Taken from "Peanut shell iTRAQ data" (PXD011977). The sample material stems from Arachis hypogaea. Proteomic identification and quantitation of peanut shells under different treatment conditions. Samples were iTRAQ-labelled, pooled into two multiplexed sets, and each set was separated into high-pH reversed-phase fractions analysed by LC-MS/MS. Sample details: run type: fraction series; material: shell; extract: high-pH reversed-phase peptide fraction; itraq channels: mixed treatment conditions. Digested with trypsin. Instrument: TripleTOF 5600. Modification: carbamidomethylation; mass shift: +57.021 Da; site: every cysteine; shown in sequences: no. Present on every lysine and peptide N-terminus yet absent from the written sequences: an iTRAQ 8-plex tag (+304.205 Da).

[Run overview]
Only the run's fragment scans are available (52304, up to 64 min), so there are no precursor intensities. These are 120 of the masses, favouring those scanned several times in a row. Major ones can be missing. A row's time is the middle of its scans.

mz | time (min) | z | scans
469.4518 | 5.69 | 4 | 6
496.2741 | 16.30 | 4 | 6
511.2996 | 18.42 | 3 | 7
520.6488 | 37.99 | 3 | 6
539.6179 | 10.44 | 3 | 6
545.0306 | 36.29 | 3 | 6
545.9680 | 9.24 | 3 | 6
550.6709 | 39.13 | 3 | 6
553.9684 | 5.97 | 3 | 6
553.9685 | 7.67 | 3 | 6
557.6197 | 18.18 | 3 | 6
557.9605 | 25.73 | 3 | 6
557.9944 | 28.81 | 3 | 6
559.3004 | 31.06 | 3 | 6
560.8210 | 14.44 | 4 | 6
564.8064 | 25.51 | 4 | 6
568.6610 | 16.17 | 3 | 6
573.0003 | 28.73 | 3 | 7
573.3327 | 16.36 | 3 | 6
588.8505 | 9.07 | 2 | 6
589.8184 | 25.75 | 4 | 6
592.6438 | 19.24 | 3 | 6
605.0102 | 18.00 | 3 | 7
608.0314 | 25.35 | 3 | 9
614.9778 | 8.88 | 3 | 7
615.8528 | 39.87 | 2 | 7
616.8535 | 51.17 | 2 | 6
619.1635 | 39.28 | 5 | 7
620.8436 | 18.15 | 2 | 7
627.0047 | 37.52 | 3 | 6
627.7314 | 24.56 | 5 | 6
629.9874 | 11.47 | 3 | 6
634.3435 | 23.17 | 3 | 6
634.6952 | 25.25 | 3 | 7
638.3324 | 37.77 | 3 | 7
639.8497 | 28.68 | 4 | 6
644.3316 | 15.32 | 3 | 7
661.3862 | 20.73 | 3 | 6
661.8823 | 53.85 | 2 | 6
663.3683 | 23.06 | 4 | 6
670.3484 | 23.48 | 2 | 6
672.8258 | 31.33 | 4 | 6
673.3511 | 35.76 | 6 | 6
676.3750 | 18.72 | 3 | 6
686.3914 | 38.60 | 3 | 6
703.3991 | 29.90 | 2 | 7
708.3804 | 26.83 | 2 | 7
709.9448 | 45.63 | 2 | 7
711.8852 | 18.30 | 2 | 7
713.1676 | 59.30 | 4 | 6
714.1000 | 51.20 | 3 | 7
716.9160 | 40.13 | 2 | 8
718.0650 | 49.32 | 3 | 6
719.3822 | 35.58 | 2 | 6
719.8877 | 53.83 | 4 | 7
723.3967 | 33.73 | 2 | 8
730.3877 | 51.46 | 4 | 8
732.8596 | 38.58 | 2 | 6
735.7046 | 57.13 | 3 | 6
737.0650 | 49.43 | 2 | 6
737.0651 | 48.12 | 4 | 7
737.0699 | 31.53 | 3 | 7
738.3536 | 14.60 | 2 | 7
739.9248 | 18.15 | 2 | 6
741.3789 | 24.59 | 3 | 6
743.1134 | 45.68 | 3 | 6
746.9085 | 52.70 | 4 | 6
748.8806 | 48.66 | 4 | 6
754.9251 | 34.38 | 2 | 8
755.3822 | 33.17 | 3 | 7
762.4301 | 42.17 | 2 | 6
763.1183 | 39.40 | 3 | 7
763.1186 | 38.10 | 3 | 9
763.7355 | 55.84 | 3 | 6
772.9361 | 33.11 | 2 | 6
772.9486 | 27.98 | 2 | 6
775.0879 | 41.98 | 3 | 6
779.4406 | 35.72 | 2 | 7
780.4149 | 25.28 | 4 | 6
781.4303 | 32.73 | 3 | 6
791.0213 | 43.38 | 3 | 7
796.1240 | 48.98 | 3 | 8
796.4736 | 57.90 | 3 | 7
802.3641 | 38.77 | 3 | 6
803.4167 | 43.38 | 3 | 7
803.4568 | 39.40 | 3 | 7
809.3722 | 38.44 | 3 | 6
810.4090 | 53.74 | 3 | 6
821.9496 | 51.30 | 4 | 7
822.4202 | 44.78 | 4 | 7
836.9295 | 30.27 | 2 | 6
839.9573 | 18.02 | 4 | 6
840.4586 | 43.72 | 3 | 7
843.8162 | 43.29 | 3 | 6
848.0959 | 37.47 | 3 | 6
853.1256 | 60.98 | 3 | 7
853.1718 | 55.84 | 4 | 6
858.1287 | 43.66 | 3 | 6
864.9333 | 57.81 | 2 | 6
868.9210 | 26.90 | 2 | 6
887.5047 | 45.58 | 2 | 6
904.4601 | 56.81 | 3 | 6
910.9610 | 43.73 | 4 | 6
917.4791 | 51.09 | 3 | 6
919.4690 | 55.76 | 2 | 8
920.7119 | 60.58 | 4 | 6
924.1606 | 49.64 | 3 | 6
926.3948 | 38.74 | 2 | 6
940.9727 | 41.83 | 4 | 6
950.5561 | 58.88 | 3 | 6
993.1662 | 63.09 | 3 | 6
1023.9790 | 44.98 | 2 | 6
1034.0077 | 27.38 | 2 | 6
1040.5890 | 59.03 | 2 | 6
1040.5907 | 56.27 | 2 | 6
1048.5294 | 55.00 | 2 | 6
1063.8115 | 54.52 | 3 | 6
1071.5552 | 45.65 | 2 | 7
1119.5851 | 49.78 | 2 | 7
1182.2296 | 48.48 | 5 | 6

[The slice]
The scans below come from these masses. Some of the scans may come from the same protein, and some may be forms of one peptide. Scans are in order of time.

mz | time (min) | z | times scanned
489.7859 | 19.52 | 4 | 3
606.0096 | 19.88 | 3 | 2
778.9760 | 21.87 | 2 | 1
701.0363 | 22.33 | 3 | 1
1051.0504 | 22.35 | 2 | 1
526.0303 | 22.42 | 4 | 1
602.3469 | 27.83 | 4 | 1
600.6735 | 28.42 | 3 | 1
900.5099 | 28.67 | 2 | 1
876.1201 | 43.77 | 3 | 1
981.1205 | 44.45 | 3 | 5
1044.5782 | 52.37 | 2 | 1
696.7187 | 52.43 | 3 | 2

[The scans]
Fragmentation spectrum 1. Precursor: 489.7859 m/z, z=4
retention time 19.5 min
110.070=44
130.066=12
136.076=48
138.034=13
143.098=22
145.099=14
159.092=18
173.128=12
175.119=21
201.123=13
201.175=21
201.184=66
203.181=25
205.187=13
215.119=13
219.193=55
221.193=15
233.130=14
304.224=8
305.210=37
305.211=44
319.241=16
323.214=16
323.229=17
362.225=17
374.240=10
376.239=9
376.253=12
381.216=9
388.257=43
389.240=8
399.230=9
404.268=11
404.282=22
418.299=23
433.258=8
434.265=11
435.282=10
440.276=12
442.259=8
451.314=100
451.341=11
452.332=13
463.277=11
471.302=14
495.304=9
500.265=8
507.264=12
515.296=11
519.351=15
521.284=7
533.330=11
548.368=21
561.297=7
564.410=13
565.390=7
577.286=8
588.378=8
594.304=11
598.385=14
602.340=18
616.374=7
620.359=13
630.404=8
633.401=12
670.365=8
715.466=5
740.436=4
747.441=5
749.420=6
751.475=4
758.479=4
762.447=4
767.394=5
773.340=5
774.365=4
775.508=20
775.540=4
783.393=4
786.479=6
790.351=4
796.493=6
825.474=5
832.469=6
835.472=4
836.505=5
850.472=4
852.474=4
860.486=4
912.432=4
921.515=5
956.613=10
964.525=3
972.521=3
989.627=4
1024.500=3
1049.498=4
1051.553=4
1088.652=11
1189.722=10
Shortlist:
  VESFTVVDPAKR [fairly confident]
From: Dolichyl-diphosphooligosaccharide--protein glycosyltransferase subunit 1 (Ahy_A09g041478, A0A445BCW2)
Identified fragments:
175.119  y(1)
775.508  y(4)
388.257  y(4)(2+)
495.304  y(6)(2+)
1088.652  y(7)
1189.722  y(8)
404.282  b(1)
533.330  b(2)
620.359  b(3)
758.479  y(4)-NH3
602.340  b(3)-H2O
749.420  b(4)-H2O
850.472  b(5)-H2O
305.211  whole tag

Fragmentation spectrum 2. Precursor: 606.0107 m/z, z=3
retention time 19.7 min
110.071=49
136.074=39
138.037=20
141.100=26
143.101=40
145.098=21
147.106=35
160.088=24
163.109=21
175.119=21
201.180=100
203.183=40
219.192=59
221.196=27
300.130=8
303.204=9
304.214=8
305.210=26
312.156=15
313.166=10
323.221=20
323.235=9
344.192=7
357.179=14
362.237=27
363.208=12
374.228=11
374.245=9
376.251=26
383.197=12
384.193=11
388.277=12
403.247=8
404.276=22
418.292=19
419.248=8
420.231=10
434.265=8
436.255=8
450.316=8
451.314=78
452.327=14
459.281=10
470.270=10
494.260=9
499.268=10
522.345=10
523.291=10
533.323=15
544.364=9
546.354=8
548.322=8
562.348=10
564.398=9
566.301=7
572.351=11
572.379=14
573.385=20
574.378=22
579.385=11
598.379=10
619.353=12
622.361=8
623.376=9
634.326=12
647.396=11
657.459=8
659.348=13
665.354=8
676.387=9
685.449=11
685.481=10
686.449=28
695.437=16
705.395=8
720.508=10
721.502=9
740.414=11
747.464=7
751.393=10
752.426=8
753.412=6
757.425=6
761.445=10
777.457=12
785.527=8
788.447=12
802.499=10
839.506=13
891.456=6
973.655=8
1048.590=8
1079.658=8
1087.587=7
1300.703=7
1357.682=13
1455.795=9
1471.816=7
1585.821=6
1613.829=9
Shortlist:
  AM[Oxidation]VELEGAPFK [fairly confident]
From: Phosphofructokinase domain-containing protein (Ahy_B01g056073, A0A445AXV1)
Identified fragments:
451.314  y(1)
598.379  y(2)
695.437  y(3)
533.323  y(7)(2+)
376.251  b(1)
523.291  b(2)
622.361  b(3)
751.393  b(4)
1048.590  y(7)-NH3

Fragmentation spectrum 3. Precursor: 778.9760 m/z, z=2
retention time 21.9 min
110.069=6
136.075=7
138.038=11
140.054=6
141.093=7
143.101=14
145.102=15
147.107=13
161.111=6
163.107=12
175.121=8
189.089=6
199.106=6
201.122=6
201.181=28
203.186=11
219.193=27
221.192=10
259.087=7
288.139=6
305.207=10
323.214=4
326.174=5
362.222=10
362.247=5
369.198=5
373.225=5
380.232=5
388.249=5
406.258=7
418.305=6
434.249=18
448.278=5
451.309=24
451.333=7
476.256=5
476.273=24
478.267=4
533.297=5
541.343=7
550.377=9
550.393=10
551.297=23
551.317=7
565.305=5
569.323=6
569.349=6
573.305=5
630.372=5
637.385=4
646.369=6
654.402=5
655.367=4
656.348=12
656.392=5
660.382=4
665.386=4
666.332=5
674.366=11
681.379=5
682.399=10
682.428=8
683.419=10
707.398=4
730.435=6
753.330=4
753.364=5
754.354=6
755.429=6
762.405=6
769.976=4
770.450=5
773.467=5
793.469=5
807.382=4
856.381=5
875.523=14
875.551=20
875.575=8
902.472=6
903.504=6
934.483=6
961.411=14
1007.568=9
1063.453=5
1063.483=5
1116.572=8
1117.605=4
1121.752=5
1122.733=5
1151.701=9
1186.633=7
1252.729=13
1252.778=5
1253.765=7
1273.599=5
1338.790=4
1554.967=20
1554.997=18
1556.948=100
Shortlist:
  TYIPLDVK [fairly confident]
From: Dolichyl-diphosphooligosaccharide--protein glycosyltransferase subunit 1 (Ahy_A09g041478, A0A445BCW2)
Identified fragments:
550.393  y(2)
875.551  y(5)
1151.701  y(7)
406.258  b(1)
569.323  b(2)
682.399  b(3)
1007.568  b(6)
551.317  b(2)-H2O
654.402  a(3)
769.976  parent-H2O(2+)
1556.948  parent
136.075  immonium Y

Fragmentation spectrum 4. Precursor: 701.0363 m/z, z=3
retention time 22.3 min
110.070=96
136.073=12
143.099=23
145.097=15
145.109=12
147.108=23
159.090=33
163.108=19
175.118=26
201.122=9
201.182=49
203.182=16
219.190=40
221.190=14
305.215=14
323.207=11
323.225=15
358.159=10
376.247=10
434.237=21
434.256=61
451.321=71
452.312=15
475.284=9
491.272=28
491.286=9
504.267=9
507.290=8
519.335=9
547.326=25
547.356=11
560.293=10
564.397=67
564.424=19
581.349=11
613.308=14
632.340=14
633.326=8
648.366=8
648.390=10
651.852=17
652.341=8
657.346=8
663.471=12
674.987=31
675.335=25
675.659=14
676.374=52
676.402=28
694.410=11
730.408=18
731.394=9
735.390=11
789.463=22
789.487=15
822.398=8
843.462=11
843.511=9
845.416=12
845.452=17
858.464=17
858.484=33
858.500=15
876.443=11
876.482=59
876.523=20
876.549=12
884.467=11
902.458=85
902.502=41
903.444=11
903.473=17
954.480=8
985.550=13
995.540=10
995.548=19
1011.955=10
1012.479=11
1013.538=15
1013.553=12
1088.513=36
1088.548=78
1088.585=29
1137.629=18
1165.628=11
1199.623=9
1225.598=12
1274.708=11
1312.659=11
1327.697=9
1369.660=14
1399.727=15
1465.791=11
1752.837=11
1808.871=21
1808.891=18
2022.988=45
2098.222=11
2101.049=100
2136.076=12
Shortlist:
  EIEISHWGNVQVTER [confident]
From: Dolichyl-diphosphooligosaccharide--protein glycosyltransferase subunit 1 (Ahy_A09g041478, A0A445BCW2)
Identified fragments:
175.118  y(1)
632.340  y(5)
731.394  y(6)
845.452  y(7)
902.458  y(8)
1088.548  y(9)
1225.598  y(10)
613.308  y(10)(2+)
1312.659  y(11)
434.256  b(1)
676.374  b(3)
789.463  b(4)
876.482  b(5)
1013.553  b(6)
507.290  b(6)(2+)
1199.623  b(7)
735.390  b(10)(2+)
884.467  y(8)-H2O
858.484  b(5)-H2O
995.548  b(6)-H2O
519.335  a(2)
648.390  a(3)
110.070  immonium H
159.090  immonium W

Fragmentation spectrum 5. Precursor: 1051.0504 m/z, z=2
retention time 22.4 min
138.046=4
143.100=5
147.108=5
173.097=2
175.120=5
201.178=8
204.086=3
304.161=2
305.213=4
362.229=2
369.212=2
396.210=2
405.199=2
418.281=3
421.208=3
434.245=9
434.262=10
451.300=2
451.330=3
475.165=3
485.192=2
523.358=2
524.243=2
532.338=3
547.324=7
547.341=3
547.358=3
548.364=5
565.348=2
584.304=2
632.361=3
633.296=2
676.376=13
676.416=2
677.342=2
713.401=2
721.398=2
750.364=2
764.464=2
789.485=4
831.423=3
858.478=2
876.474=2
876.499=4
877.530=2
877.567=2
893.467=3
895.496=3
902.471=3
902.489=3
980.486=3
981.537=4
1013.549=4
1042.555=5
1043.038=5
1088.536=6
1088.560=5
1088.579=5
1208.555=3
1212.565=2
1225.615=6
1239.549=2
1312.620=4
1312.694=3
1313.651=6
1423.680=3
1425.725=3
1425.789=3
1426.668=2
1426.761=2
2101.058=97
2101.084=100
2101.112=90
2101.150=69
Same neutral mass as scan 4, at another charge and at about the same time. Recurring here: that scan's b(1), b(3), b(5), b(6), y(1), y(8), y(9) and y(10).
Shortlist:
  EIEISHWGNVQVTER [fairly confident]
From: Dolichyl-diphosphooligosaccharide--protein glycosyltransferase subunit 1 (Ahy_A09g041478, A0A445BCW2)
Identified fragments:
175.120  y(1)
304.161  y(2)
902.471  y(8)
1088.560  y(9)
1225.615  y(10)
1312.620  y(11)
1425.725  y(12)
434.262  b(1)
547.341  b(2)
676.376  b(3)
876.499  b(5)
1013.549  b(6)
713.401  y(6)-H2O
858.478  b(5)-H2O
677.342  b(9)-NH3(2+)
1042.555  parent-NH3(2+)
2101.112  parent
305.213  whole tag

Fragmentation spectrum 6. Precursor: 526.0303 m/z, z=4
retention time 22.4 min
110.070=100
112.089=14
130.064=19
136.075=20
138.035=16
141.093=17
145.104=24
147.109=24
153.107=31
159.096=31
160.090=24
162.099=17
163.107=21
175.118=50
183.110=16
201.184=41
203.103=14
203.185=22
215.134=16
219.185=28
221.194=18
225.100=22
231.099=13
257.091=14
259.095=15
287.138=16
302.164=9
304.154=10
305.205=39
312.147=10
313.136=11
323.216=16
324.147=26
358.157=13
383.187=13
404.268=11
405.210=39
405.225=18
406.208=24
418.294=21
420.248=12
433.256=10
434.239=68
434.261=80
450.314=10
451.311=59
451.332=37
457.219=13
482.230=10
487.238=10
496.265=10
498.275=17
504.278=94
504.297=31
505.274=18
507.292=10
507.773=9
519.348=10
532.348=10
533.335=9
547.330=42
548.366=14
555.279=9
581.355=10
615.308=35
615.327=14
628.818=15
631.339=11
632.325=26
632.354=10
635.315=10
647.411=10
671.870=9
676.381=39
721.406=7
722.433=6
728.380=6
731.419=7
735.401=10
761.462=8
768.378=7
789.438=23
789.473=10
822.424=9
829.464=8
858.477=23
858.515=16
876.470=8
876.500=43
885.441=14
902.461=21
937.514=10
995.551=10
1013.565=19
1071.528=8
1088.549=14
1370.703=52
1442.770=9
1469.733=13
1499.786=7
Same neutral mass as scan 4, in a different charge state and at about the same time. Recurring here: that scan's b(5), b(6), b(6)(2+), b(10)(2+), y(1), y(5), y(8) and y(9).
Shortlist:
  EIEISHWGNVQVTER [confident]
From: Dolichyl-diphosphooligosaccharide--protein glycosyltransferase subunit 1 (Ahy_A09g041478, A0A445BCW2)
Identified fragments:
175.118  y(1)
405.210  y(3)
504.278  y(4)
632.325  y(5)
731.419  y(6)
902.461  y(8)
1088.549  y(9)
434.261  b(1)
547.330  b(2)
676.381  b(3)
789.473  b(4)
876.500  b(5)
1013.565  b(6)
507.292  b(6)(2+)
1370.703  b(9)
735.401  b(10)(2+)
287.138  y(2)-NH3
615.308  y(5)-NH3
885.441  y(8)-NH3
1071.528  y(9)-NH3
858.477  b(5)-H2O
995.551  b(6)-H2O
498.275  b(6)-H2O(2+)
519.348  a(2)
457.219  WGNV internal
110.070  immonium H
112.089  immonium R-NH3

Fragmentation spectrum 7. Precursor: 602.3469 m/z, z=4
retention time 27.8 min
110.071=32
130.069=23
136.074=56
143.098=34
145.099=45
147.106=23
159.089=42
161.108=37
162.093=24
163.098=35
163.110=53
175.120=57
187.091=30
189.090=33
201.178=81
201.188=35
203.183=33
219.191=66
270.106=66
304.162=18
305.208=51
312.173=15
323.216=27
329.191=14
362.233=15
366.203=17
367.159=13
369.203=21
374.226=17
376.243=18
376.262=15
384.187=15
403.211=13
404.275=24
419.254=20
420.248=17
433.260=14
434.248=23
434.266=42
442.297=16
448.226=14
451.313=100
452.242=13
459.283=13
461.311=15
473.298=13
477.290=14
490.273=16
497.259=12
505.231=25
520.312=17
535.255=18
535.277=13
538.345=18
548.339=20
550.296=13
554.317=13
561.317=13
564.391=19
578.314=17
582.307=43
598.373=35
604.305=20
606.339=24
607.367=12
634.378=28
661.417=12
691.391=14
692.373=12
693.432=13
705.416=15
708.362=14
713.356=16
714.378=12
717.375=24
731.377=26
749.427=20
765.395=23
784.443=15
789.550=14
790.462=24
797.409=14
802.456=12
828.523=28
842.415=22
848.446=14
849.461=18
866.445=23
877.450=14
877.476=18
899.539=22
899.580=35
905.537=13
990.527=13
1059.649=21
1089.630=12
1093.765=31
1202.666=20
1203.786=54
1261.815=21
Shortlist:
  DSIAVMRPPRNEKER [tentative]
From: Dynein light chain (Ahy_A05g022350, A0A445D0J6), if the peptide is right
Identified fragments:
175.120  y(1)
304.162  y(2)
433.260  y(4)(2+)
490.273  y(5)(2+)
420.248  b(1)
691.391  b(4)
790.462  b(5)
705.416  b(10)-H2O(2+)

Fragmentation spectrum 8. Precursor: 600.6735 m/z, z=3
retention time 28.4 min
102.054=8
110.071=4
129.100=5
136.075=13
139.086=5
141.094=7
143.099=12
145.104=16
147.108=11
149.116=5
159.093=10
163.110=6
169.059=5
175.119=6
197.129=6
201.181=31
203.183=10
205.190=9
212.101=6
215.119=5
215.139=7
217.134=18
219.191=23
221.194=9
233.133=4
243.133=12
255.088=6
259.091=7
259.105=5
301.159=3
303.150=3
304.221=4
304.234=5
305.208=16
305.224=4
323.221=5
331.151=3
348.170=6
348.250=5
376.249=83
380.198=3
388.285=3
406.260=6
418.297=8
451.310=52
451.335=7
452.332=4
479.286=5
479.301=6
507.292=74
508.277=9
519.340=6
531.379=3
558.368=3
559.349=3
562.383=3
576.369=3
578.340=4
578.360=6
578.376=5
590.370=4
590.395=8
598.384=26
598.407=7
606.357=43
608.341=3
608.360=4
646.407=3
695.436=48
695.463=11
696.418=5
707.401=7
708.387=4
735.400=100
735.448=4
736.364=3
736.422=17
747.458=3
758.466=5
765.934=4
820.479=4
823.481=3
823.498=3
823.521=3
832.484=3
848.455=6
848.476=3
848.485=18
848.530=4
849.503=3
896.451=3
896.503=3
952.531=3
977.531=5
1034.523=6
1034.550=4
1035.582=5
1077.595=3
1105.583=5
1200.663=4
Against scan 2, this peptide measures about 16.01 Da lighter. Recurring here: scan 2's b(1), y(1), y(2) and y(3). Shifted by that mass: that scan's b(2) to 507.292, b(3) to 606.357.
Shortlist:
  AMVELEGAPFK [confident]
From: Phosphofructokinase domain-containing protein (Ahy_B01g056073, A0A445AXV1)
Identified fragments:
451.310  y(1)
598.384  y(2)
695.436  y(3)
823.498  y(5)
952.531  y(6)
376.249  b(1)
507.292  b(2)
606.357  b(3)
735.400  b(4)
848.485  b(5)
977.531  b(6)
1034.550  b(7)
1105.583  b(8)
348.250  a(1)
479.301  a(2)
578.360  a(3)
707.401  a(4)
1077.595  a(8)
215.139  EL-CO internal
243.133  EL internal
102.054  immonium E

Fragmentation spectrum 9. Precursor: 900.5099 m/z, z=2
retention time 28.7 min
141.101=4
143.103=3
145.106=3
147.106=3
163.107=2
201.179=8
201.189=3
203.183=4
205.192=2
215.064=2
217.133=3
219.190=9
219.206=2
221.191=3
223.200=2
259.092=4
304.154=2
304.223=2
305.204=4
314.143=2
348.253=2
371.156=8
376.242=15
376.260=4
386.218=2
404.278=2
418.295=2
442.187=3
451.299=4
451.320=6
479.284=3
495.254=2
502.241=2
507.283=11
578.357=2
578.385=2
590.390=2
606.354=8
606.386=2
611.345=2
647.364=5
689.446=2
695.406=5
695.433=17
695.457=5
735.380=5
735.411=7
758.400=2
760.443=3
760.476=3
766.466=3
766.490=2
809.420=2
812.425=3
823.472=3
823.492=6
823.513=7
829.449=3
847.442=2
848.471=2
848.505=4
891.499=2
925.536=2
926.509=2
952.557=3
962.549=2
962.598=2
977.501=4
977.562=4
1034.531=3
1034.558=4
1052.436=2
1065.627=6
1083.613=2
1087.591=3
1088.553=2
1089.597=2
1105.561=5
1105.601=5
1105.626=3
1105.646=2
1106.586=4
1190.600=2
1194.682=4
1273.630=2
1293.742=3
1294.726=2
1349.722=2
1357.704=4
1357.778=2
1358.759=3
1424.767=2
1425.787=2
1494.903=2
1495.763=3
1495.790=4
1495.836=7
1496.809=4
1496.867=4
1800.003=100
The same neutral mass as scan 8, at another charge and at about the same time. Shared peaks include scan 8's b(3), b(4), b(5), b(7), b(8), y(1), y(3) and y(5).
Shortlist:
  AMVELEGAPFK [confident]
From: Phosphofructokinase domain-containing protein (Ahy_B01g056073, A0A445AXV1)
Identified fragments:
451.320  y(1)
695.433  y(3)
766.466  y(4)
823.492  y(5)
952.557  y(6)
1065.627  y(7)
1194.682  y(8)
1293.742  y(9)
647.364  y(9)(2+)
1424.767  y(10)
376.242  b(1)
507.283  b(2)
606.354  b(3)
735.411  b(4)
848.471  b(5)
1034.558  b(7)
1105.601  b(8)
1349.722  b(10)
1087.591  b(8)-H2O
348.253  a(1)
578.357  a(3)
891.499  parent-H2O(2+)
1800.003  parent

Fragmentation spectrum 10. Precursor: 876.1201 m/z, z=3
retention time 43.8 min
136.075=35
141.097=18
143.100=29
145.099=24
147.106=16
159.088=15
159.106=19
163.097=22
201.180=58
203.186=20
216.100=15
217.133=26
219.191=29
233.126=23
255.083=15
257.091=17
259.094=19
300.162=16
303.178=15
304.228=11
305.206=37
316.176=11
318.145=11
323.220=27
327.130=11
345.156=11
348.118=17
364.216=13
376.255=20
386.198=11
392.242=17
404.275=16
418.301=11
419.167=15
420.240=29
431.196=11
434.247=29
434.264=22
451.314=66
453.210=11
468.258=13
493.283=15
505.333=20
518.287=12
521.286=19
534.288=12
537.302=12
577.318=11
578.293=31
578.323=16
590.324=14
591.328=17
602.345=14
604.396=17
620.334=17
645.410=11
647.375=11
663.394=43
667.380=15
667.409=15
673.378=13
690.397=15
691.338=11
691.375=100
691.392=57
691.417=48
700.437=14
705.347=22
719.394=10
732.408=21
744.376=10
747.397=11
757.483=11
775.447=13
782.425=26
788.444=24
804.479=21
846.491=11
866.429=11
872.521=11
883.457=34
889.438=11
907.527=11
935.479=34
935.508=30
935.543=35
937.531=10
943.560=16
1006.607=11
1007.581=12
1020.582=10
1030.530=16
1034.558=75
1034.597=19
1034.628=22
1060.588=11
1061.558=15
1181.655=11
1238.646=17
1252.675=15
Shortlist:
  ESGLPFVFASGAEFTDSEK [confident]
From: AAA+ ATPase domain-containing protein (Ahy_A07g036644, A0A445CGP0)
Identified fragments:
451.314  y(1)
667.380  y(3)
782.425  y(4)
883.457  y(5)
1030.530  y(6)
434.247  b(1)
521.286  b(2)
691.392  b(4)
788.444  b(5)
935.508  b(6)
1034.597  b(7)
1181.655  b(8)
1252.675  b(9)
866.429  y(5)-NH3
673.378  b(4)-H2O
493.283  a(2)
663.394  a(4)

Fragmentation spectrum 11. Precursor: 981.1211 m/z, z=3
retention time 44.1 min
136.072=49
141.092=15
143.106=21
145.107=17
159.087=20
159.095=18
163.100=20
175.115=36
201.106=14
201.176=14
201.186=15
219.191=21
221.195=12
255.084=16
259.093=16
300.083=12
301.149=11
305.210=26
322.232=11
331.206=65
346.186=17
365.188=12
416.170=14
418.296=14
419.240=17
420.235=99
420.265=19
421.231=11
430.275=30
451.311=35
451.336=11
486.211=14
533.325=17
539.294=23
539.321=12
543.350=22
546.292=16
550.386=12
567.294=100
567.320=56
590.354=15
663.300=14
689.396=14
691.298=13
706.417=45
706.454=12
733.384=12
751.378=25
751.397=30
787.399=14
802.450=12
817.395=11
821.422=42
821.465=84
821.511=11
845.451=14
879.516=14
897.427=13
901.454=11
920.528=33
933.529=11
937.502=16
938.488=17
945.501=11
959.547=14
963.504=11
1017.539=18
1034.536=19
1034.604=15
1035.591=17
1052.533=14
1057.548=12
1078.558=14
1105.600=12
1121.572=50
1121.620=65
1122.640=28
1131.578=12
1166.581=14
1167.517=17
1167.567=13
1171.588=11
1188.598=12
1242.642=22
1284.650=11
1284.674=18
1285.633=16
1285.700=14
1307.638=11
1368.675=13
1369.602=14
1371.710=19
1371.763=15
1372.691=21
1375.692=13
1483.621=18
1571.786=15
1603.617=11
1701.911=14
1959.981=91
Shortlist:
  DFPSWN[Deamidated]DSDNSSYSNVDYLVGVR [fairly confident]
From: Acetyl-coenzyme A carboxylase carboxyl transferase subunit beta, chloroplastic (accD2, E6Y6S1)
Identified fragments:
331.206  y(3)
430.275  y(4)
706.417  y(6)
821.465  y(7)
920.528  y(8)
1284.650  y(11)
1371.710  y(12)
420.235  b(1)
751.397  b(4)
1167.517  b(7)
1369.602  b(9)
1483.621  b(10)
689.396  y(6)-NH3
1017.539  y(9)-NH3
733.384  b(4)-H2O
539.321  a(2)
301.149  SNV internal
305.210  whole tag

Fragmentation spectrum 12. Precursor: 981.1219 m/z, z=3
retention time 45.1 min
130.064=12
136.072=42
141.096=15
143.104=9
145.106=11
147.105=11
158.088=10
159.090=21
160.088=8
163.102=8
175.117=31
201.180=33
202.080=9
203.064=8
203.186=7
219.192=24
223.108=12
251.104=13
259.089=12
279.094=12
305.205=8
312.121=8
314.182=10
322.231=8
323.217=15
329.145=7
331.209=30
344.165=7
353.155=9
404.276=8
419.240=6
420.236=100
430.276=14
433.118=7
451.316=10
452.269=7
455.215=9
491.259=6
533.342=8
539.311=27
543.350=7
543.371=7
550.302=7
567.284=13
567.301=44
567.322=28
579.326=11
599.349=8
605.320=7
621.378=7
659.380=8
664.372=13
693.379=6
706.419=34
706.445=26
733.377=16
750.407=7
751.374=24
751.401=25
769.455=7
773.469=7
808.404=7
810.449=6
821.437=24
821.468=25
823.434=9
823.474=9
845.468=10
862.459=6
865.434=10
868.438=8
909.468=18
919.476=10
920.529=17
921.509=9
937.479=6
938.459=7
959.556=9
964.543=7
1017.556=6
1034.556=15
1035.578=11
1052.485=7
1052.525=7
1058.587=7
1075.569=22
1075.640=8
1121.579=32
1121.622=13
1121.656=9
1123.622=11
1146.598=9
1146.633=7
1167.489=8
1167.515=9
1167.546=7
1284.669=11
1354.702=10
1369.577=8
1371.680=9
The same precursor as scan 11. Shared peaks include that scan's b(7), b(9), y(3), y(4), y(6), y(8), y(11) and y(12).
Shortlist:
  DFPSWN[Deamidated]DSDNSSYSNVDYLVGVR [fairly confident]
From: Acetyl-coenzyme A carboxylase carboxyl transferase subunit beta, chloroplastic (accD2, E6Y6S1)
Identified fragments:
175.117  y(1)
331.209  y(3)
430.276  y(4)
543.371  y(5)
706.419  y(6)
821.437  y(7)
920.529  y(8)
1034.556  y(9)
1121.579  y(10)
1284.669  y(11)
1371.680  y(12)
420.236  b(1)
567.301  b(2)
664.372  b(3)
751.401  b(4)
937.479  b(5)
1052.485  b(6)
1167.515  b(7)
1369.577  b(9)
314.182  y(3)-NH3
1017.556  y(9)-NH3
733.377  b(4)-H2O
919.476  b(5)-H2O
539.311  a(2)
909.468  a(5)
329.145  NVD internal
433.118  N[Deamidated]DSD internal
136.072  immonium Y
159.090  immonium W

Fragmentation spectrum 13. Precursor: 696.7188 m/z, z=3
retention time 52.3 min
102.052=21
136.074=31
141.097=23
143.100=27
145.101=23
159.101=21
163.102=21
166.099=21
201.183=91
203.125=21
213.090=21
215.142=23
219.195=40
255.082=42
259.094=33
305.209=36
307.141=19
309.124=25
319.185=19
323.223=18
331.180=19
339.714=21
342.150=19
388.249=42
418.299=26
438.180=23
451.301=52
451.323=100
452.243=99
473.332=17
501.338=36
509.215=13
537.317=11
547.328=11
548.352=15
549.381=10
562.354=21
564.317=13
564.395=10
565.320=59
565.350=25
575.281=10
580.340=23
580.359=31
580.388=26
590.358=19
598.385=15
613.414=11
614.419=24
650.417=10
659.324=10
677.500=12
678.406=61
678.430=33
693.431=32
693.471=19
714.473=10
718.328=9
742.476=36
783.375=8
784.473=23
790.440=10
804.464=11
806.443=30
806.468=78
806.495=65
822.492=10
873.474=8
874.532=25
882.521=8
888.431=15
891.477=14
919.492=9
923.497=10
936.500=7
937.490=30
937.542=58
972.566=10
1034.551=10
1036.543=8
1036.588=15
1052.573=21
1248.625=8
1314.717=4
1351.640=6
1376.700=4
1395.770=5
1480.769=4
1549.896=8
Shortlist:
  M[Oxidation]LIQMVETELEK [confident]
From: Phosphofructokinase domain-containing protein (Ahy_B01g056073, A0A445AXV1)
Identified fragments:
451.323  y(1)
580.359  y(2)
822.492  y(4)
1052.573  y(6)
452.243  b(1)
678.406  b(3)
806.468  b(4)
1036.588  b(6)
562.354  y(2)-H2O
804.464  y(4)-H2O
1034.551  y(6)-H2O
547.328  b(2)-H2O
614.419  b(3)-CH4SO
742.476  b(4)-CH4SO
919.492  b(5)-H2O
650.417  a(3)
305.209  whole tag

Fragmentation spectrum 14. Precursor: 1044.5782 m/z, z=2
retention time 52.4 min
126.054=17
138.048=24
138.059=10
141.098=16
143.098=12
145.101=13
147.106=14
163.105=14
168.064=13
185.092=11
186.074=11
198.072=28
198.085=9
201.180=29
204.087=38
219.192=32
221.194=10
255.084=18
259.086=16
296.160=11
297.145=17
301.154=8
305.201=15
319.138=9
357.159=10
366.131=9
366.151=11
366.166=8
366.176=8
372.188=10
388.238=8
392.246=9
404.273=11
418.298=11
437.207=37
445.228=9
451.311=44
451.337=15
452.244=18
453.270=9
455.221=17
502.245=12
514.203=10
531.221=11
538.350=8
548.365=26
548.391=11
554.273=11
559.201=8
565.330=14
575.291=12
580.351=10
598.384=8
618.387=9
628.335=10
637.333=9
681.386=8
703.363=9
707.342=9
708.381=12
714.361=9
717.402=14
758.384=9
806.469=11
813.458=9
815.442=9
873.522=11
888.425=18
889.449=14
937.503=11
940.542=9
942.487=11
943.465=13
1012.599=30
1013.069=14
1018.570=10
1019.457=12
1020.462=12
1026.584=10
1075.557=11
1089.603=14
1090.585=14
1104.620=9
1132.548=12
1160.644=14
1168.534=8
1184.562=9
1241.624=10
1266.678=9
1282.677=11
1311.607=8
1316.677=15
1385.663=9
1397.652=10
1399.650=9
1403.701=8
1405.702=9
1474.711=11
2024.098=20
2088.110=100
The same neutral mass as scan 13, at another charge and at about the same time. The peaks in common include scan 13's b(1), b(4), y(1) and y(2).
Shortlist:
  M[Oxidation]LIQMVETELEK [fairly confident]
From: Phosphofructokinase domain-containing protein (Ahy_B01g056073, A0A445AXV1)
Identified fragments:
451.311  y(1)
580.351  y(2)
1282.677  y(8)
452.244  b(1)
565.330  b(2)
806.469  b(4)
937.503  b(5)
1266.678  b(8)
1018.570  b(6)-H2O

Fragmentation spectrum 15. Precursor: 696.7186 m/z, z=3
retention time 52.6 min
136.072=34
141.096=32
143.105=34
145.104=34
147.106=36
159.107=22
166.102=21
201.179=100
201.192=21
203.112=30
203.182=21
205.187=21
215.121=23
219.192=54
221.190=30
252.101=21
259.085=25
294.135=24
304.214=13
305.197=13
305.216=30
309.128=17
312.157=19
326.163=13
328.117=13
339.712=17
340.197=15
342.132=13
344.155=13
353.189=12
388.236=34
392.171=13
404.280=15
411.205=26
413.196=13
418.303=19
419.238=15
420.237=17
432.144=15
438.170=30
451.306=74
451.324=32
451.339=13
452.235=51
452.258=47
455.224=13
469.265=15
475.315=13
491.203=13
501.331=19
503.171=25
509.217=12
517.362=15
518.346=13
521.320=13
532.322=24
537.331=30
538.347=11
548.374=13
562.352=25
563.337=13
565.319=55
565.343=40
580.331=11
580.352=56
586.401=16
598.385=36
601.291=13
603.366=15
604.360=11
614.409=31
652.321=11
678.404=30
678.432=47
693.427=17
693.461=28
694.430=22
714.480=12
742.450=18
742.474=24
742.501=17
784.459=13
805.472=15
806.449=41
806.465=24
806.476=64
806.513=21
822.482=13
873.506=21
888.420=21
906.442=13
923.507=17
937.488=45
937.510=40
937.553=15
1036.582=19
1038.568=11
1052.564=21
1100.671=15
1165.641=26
The same precursor as scan 13 and at about the same time. The peaks in common include that scan's b(3), b(4), b(6), y(1), y(2), y(4) and y(6).
Shortlist:
  M[Oxidation]LIQMVETELEK [confident]
From: Phosphofructokinase domain-containing protein (Ahy_B01g056073, A0A445AXV1)
Identified fragments:
451.324  y(1)
580.352  y(2)
822.482  y(4)
1052.564  y(6)
565.343  b(2)
678.404  b(3)
806.476  b(4)
937.510  b(5)
1036.582  b(6)
1165.641  b(7)
562.352  y(2)-H2O
563.337  y(2)-NH3
805.472  y(4)-NH3
501.331  b(2)-CH4SO
742.474  b(4)-CH4SO
537.331  a(2)

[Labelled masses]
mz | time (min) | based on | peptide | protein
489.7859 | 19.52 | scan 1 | VESFTVVDPAKR | Dolichyl-diphosphooligosaccharide--protein glycosyltransferase subunit 1 (A0A445BCW2)
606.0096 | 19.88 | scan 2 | AM[Oxidation]VELEGAPFK | Phosphofructokinase domain-containing protein (A0A445AXV1)
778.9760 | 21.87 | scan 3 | TYIPLDVK | Dolichyl-diphosphooligosaccharide--protein glycosyltransferase subunit 1 (A0A445BCW2)
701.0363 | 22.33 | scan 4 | EIEISHWGNVQVTER | Dolichyl-diphosphooligosaccharide--protein glycosyltransferase subunit 1 (A0A445BCW2)
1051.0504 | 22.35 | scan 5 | EIEISHWGNVQVTER | Dolichyl-diphosphooligosaccharide--protein glycosyltransferase subunit 1 (A0A445BCW2)
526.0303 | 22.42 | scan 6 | EIEISHWGNVQVTER | Dolichyl-diphosphooligosaccharide--protein glycosyltransferase subunit 1 (A0A445BCW2)
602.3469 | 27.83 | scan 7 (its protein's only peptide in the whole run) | DSIAVMRPPRNEKER (only a guess) | Dynein light chain (A0A445D0J6), if the peptide is right (rests on one peptide)
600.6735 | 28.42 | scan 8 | AMVELEGAPFK | Phosphofructokinase domain-containing protein (A0A445AXV1)
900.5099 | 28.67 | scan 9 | AMVELEGAPFK | Phosphofructokinase domain-containing protein (A0A445AXV1)
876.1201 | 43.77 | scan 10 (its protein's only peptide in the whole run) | ESGLPFVFASGAEFTDSEK | AAA+ ATPase domain-containing protein (A0A445CGP0) (rests on one peptide)
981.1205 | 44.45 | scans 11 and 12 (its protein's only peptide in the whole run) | DFPSWN[Deamidated]DSDNSSYSNVDYLVGVR | accD2 (rests on one peptide)
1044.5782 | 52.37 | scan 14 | M[Oxidation]LIQMVETELEK | Phosphofructokinase domain-containing protein (A0A445AXV1)
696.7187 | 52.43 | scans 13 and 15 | M[Oxidation]LIQMVETELEK | Phosphofructokinase domain-containing protein (A0A445AXV1)

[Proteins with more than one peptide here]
- Scans 1, 3, 4, 5 and 6: 3 peptides of Dolichyl-diphosphooligosaccharide--protein glycosyltransferase subunit 1 (Ahy_A09g041478, A0A445BCW2). These scans cover residues 97-104, 187-198 and 238-252 of its 470 residues.
- Scans 2, 8, 9, 13, 14 and 15: 2 peptides of Phosphofructokinase domain-containing protein (Ahy_B01g056073, A0A445AXV1). These scans cover residues 309-320 and 424-434 of its 477 residues.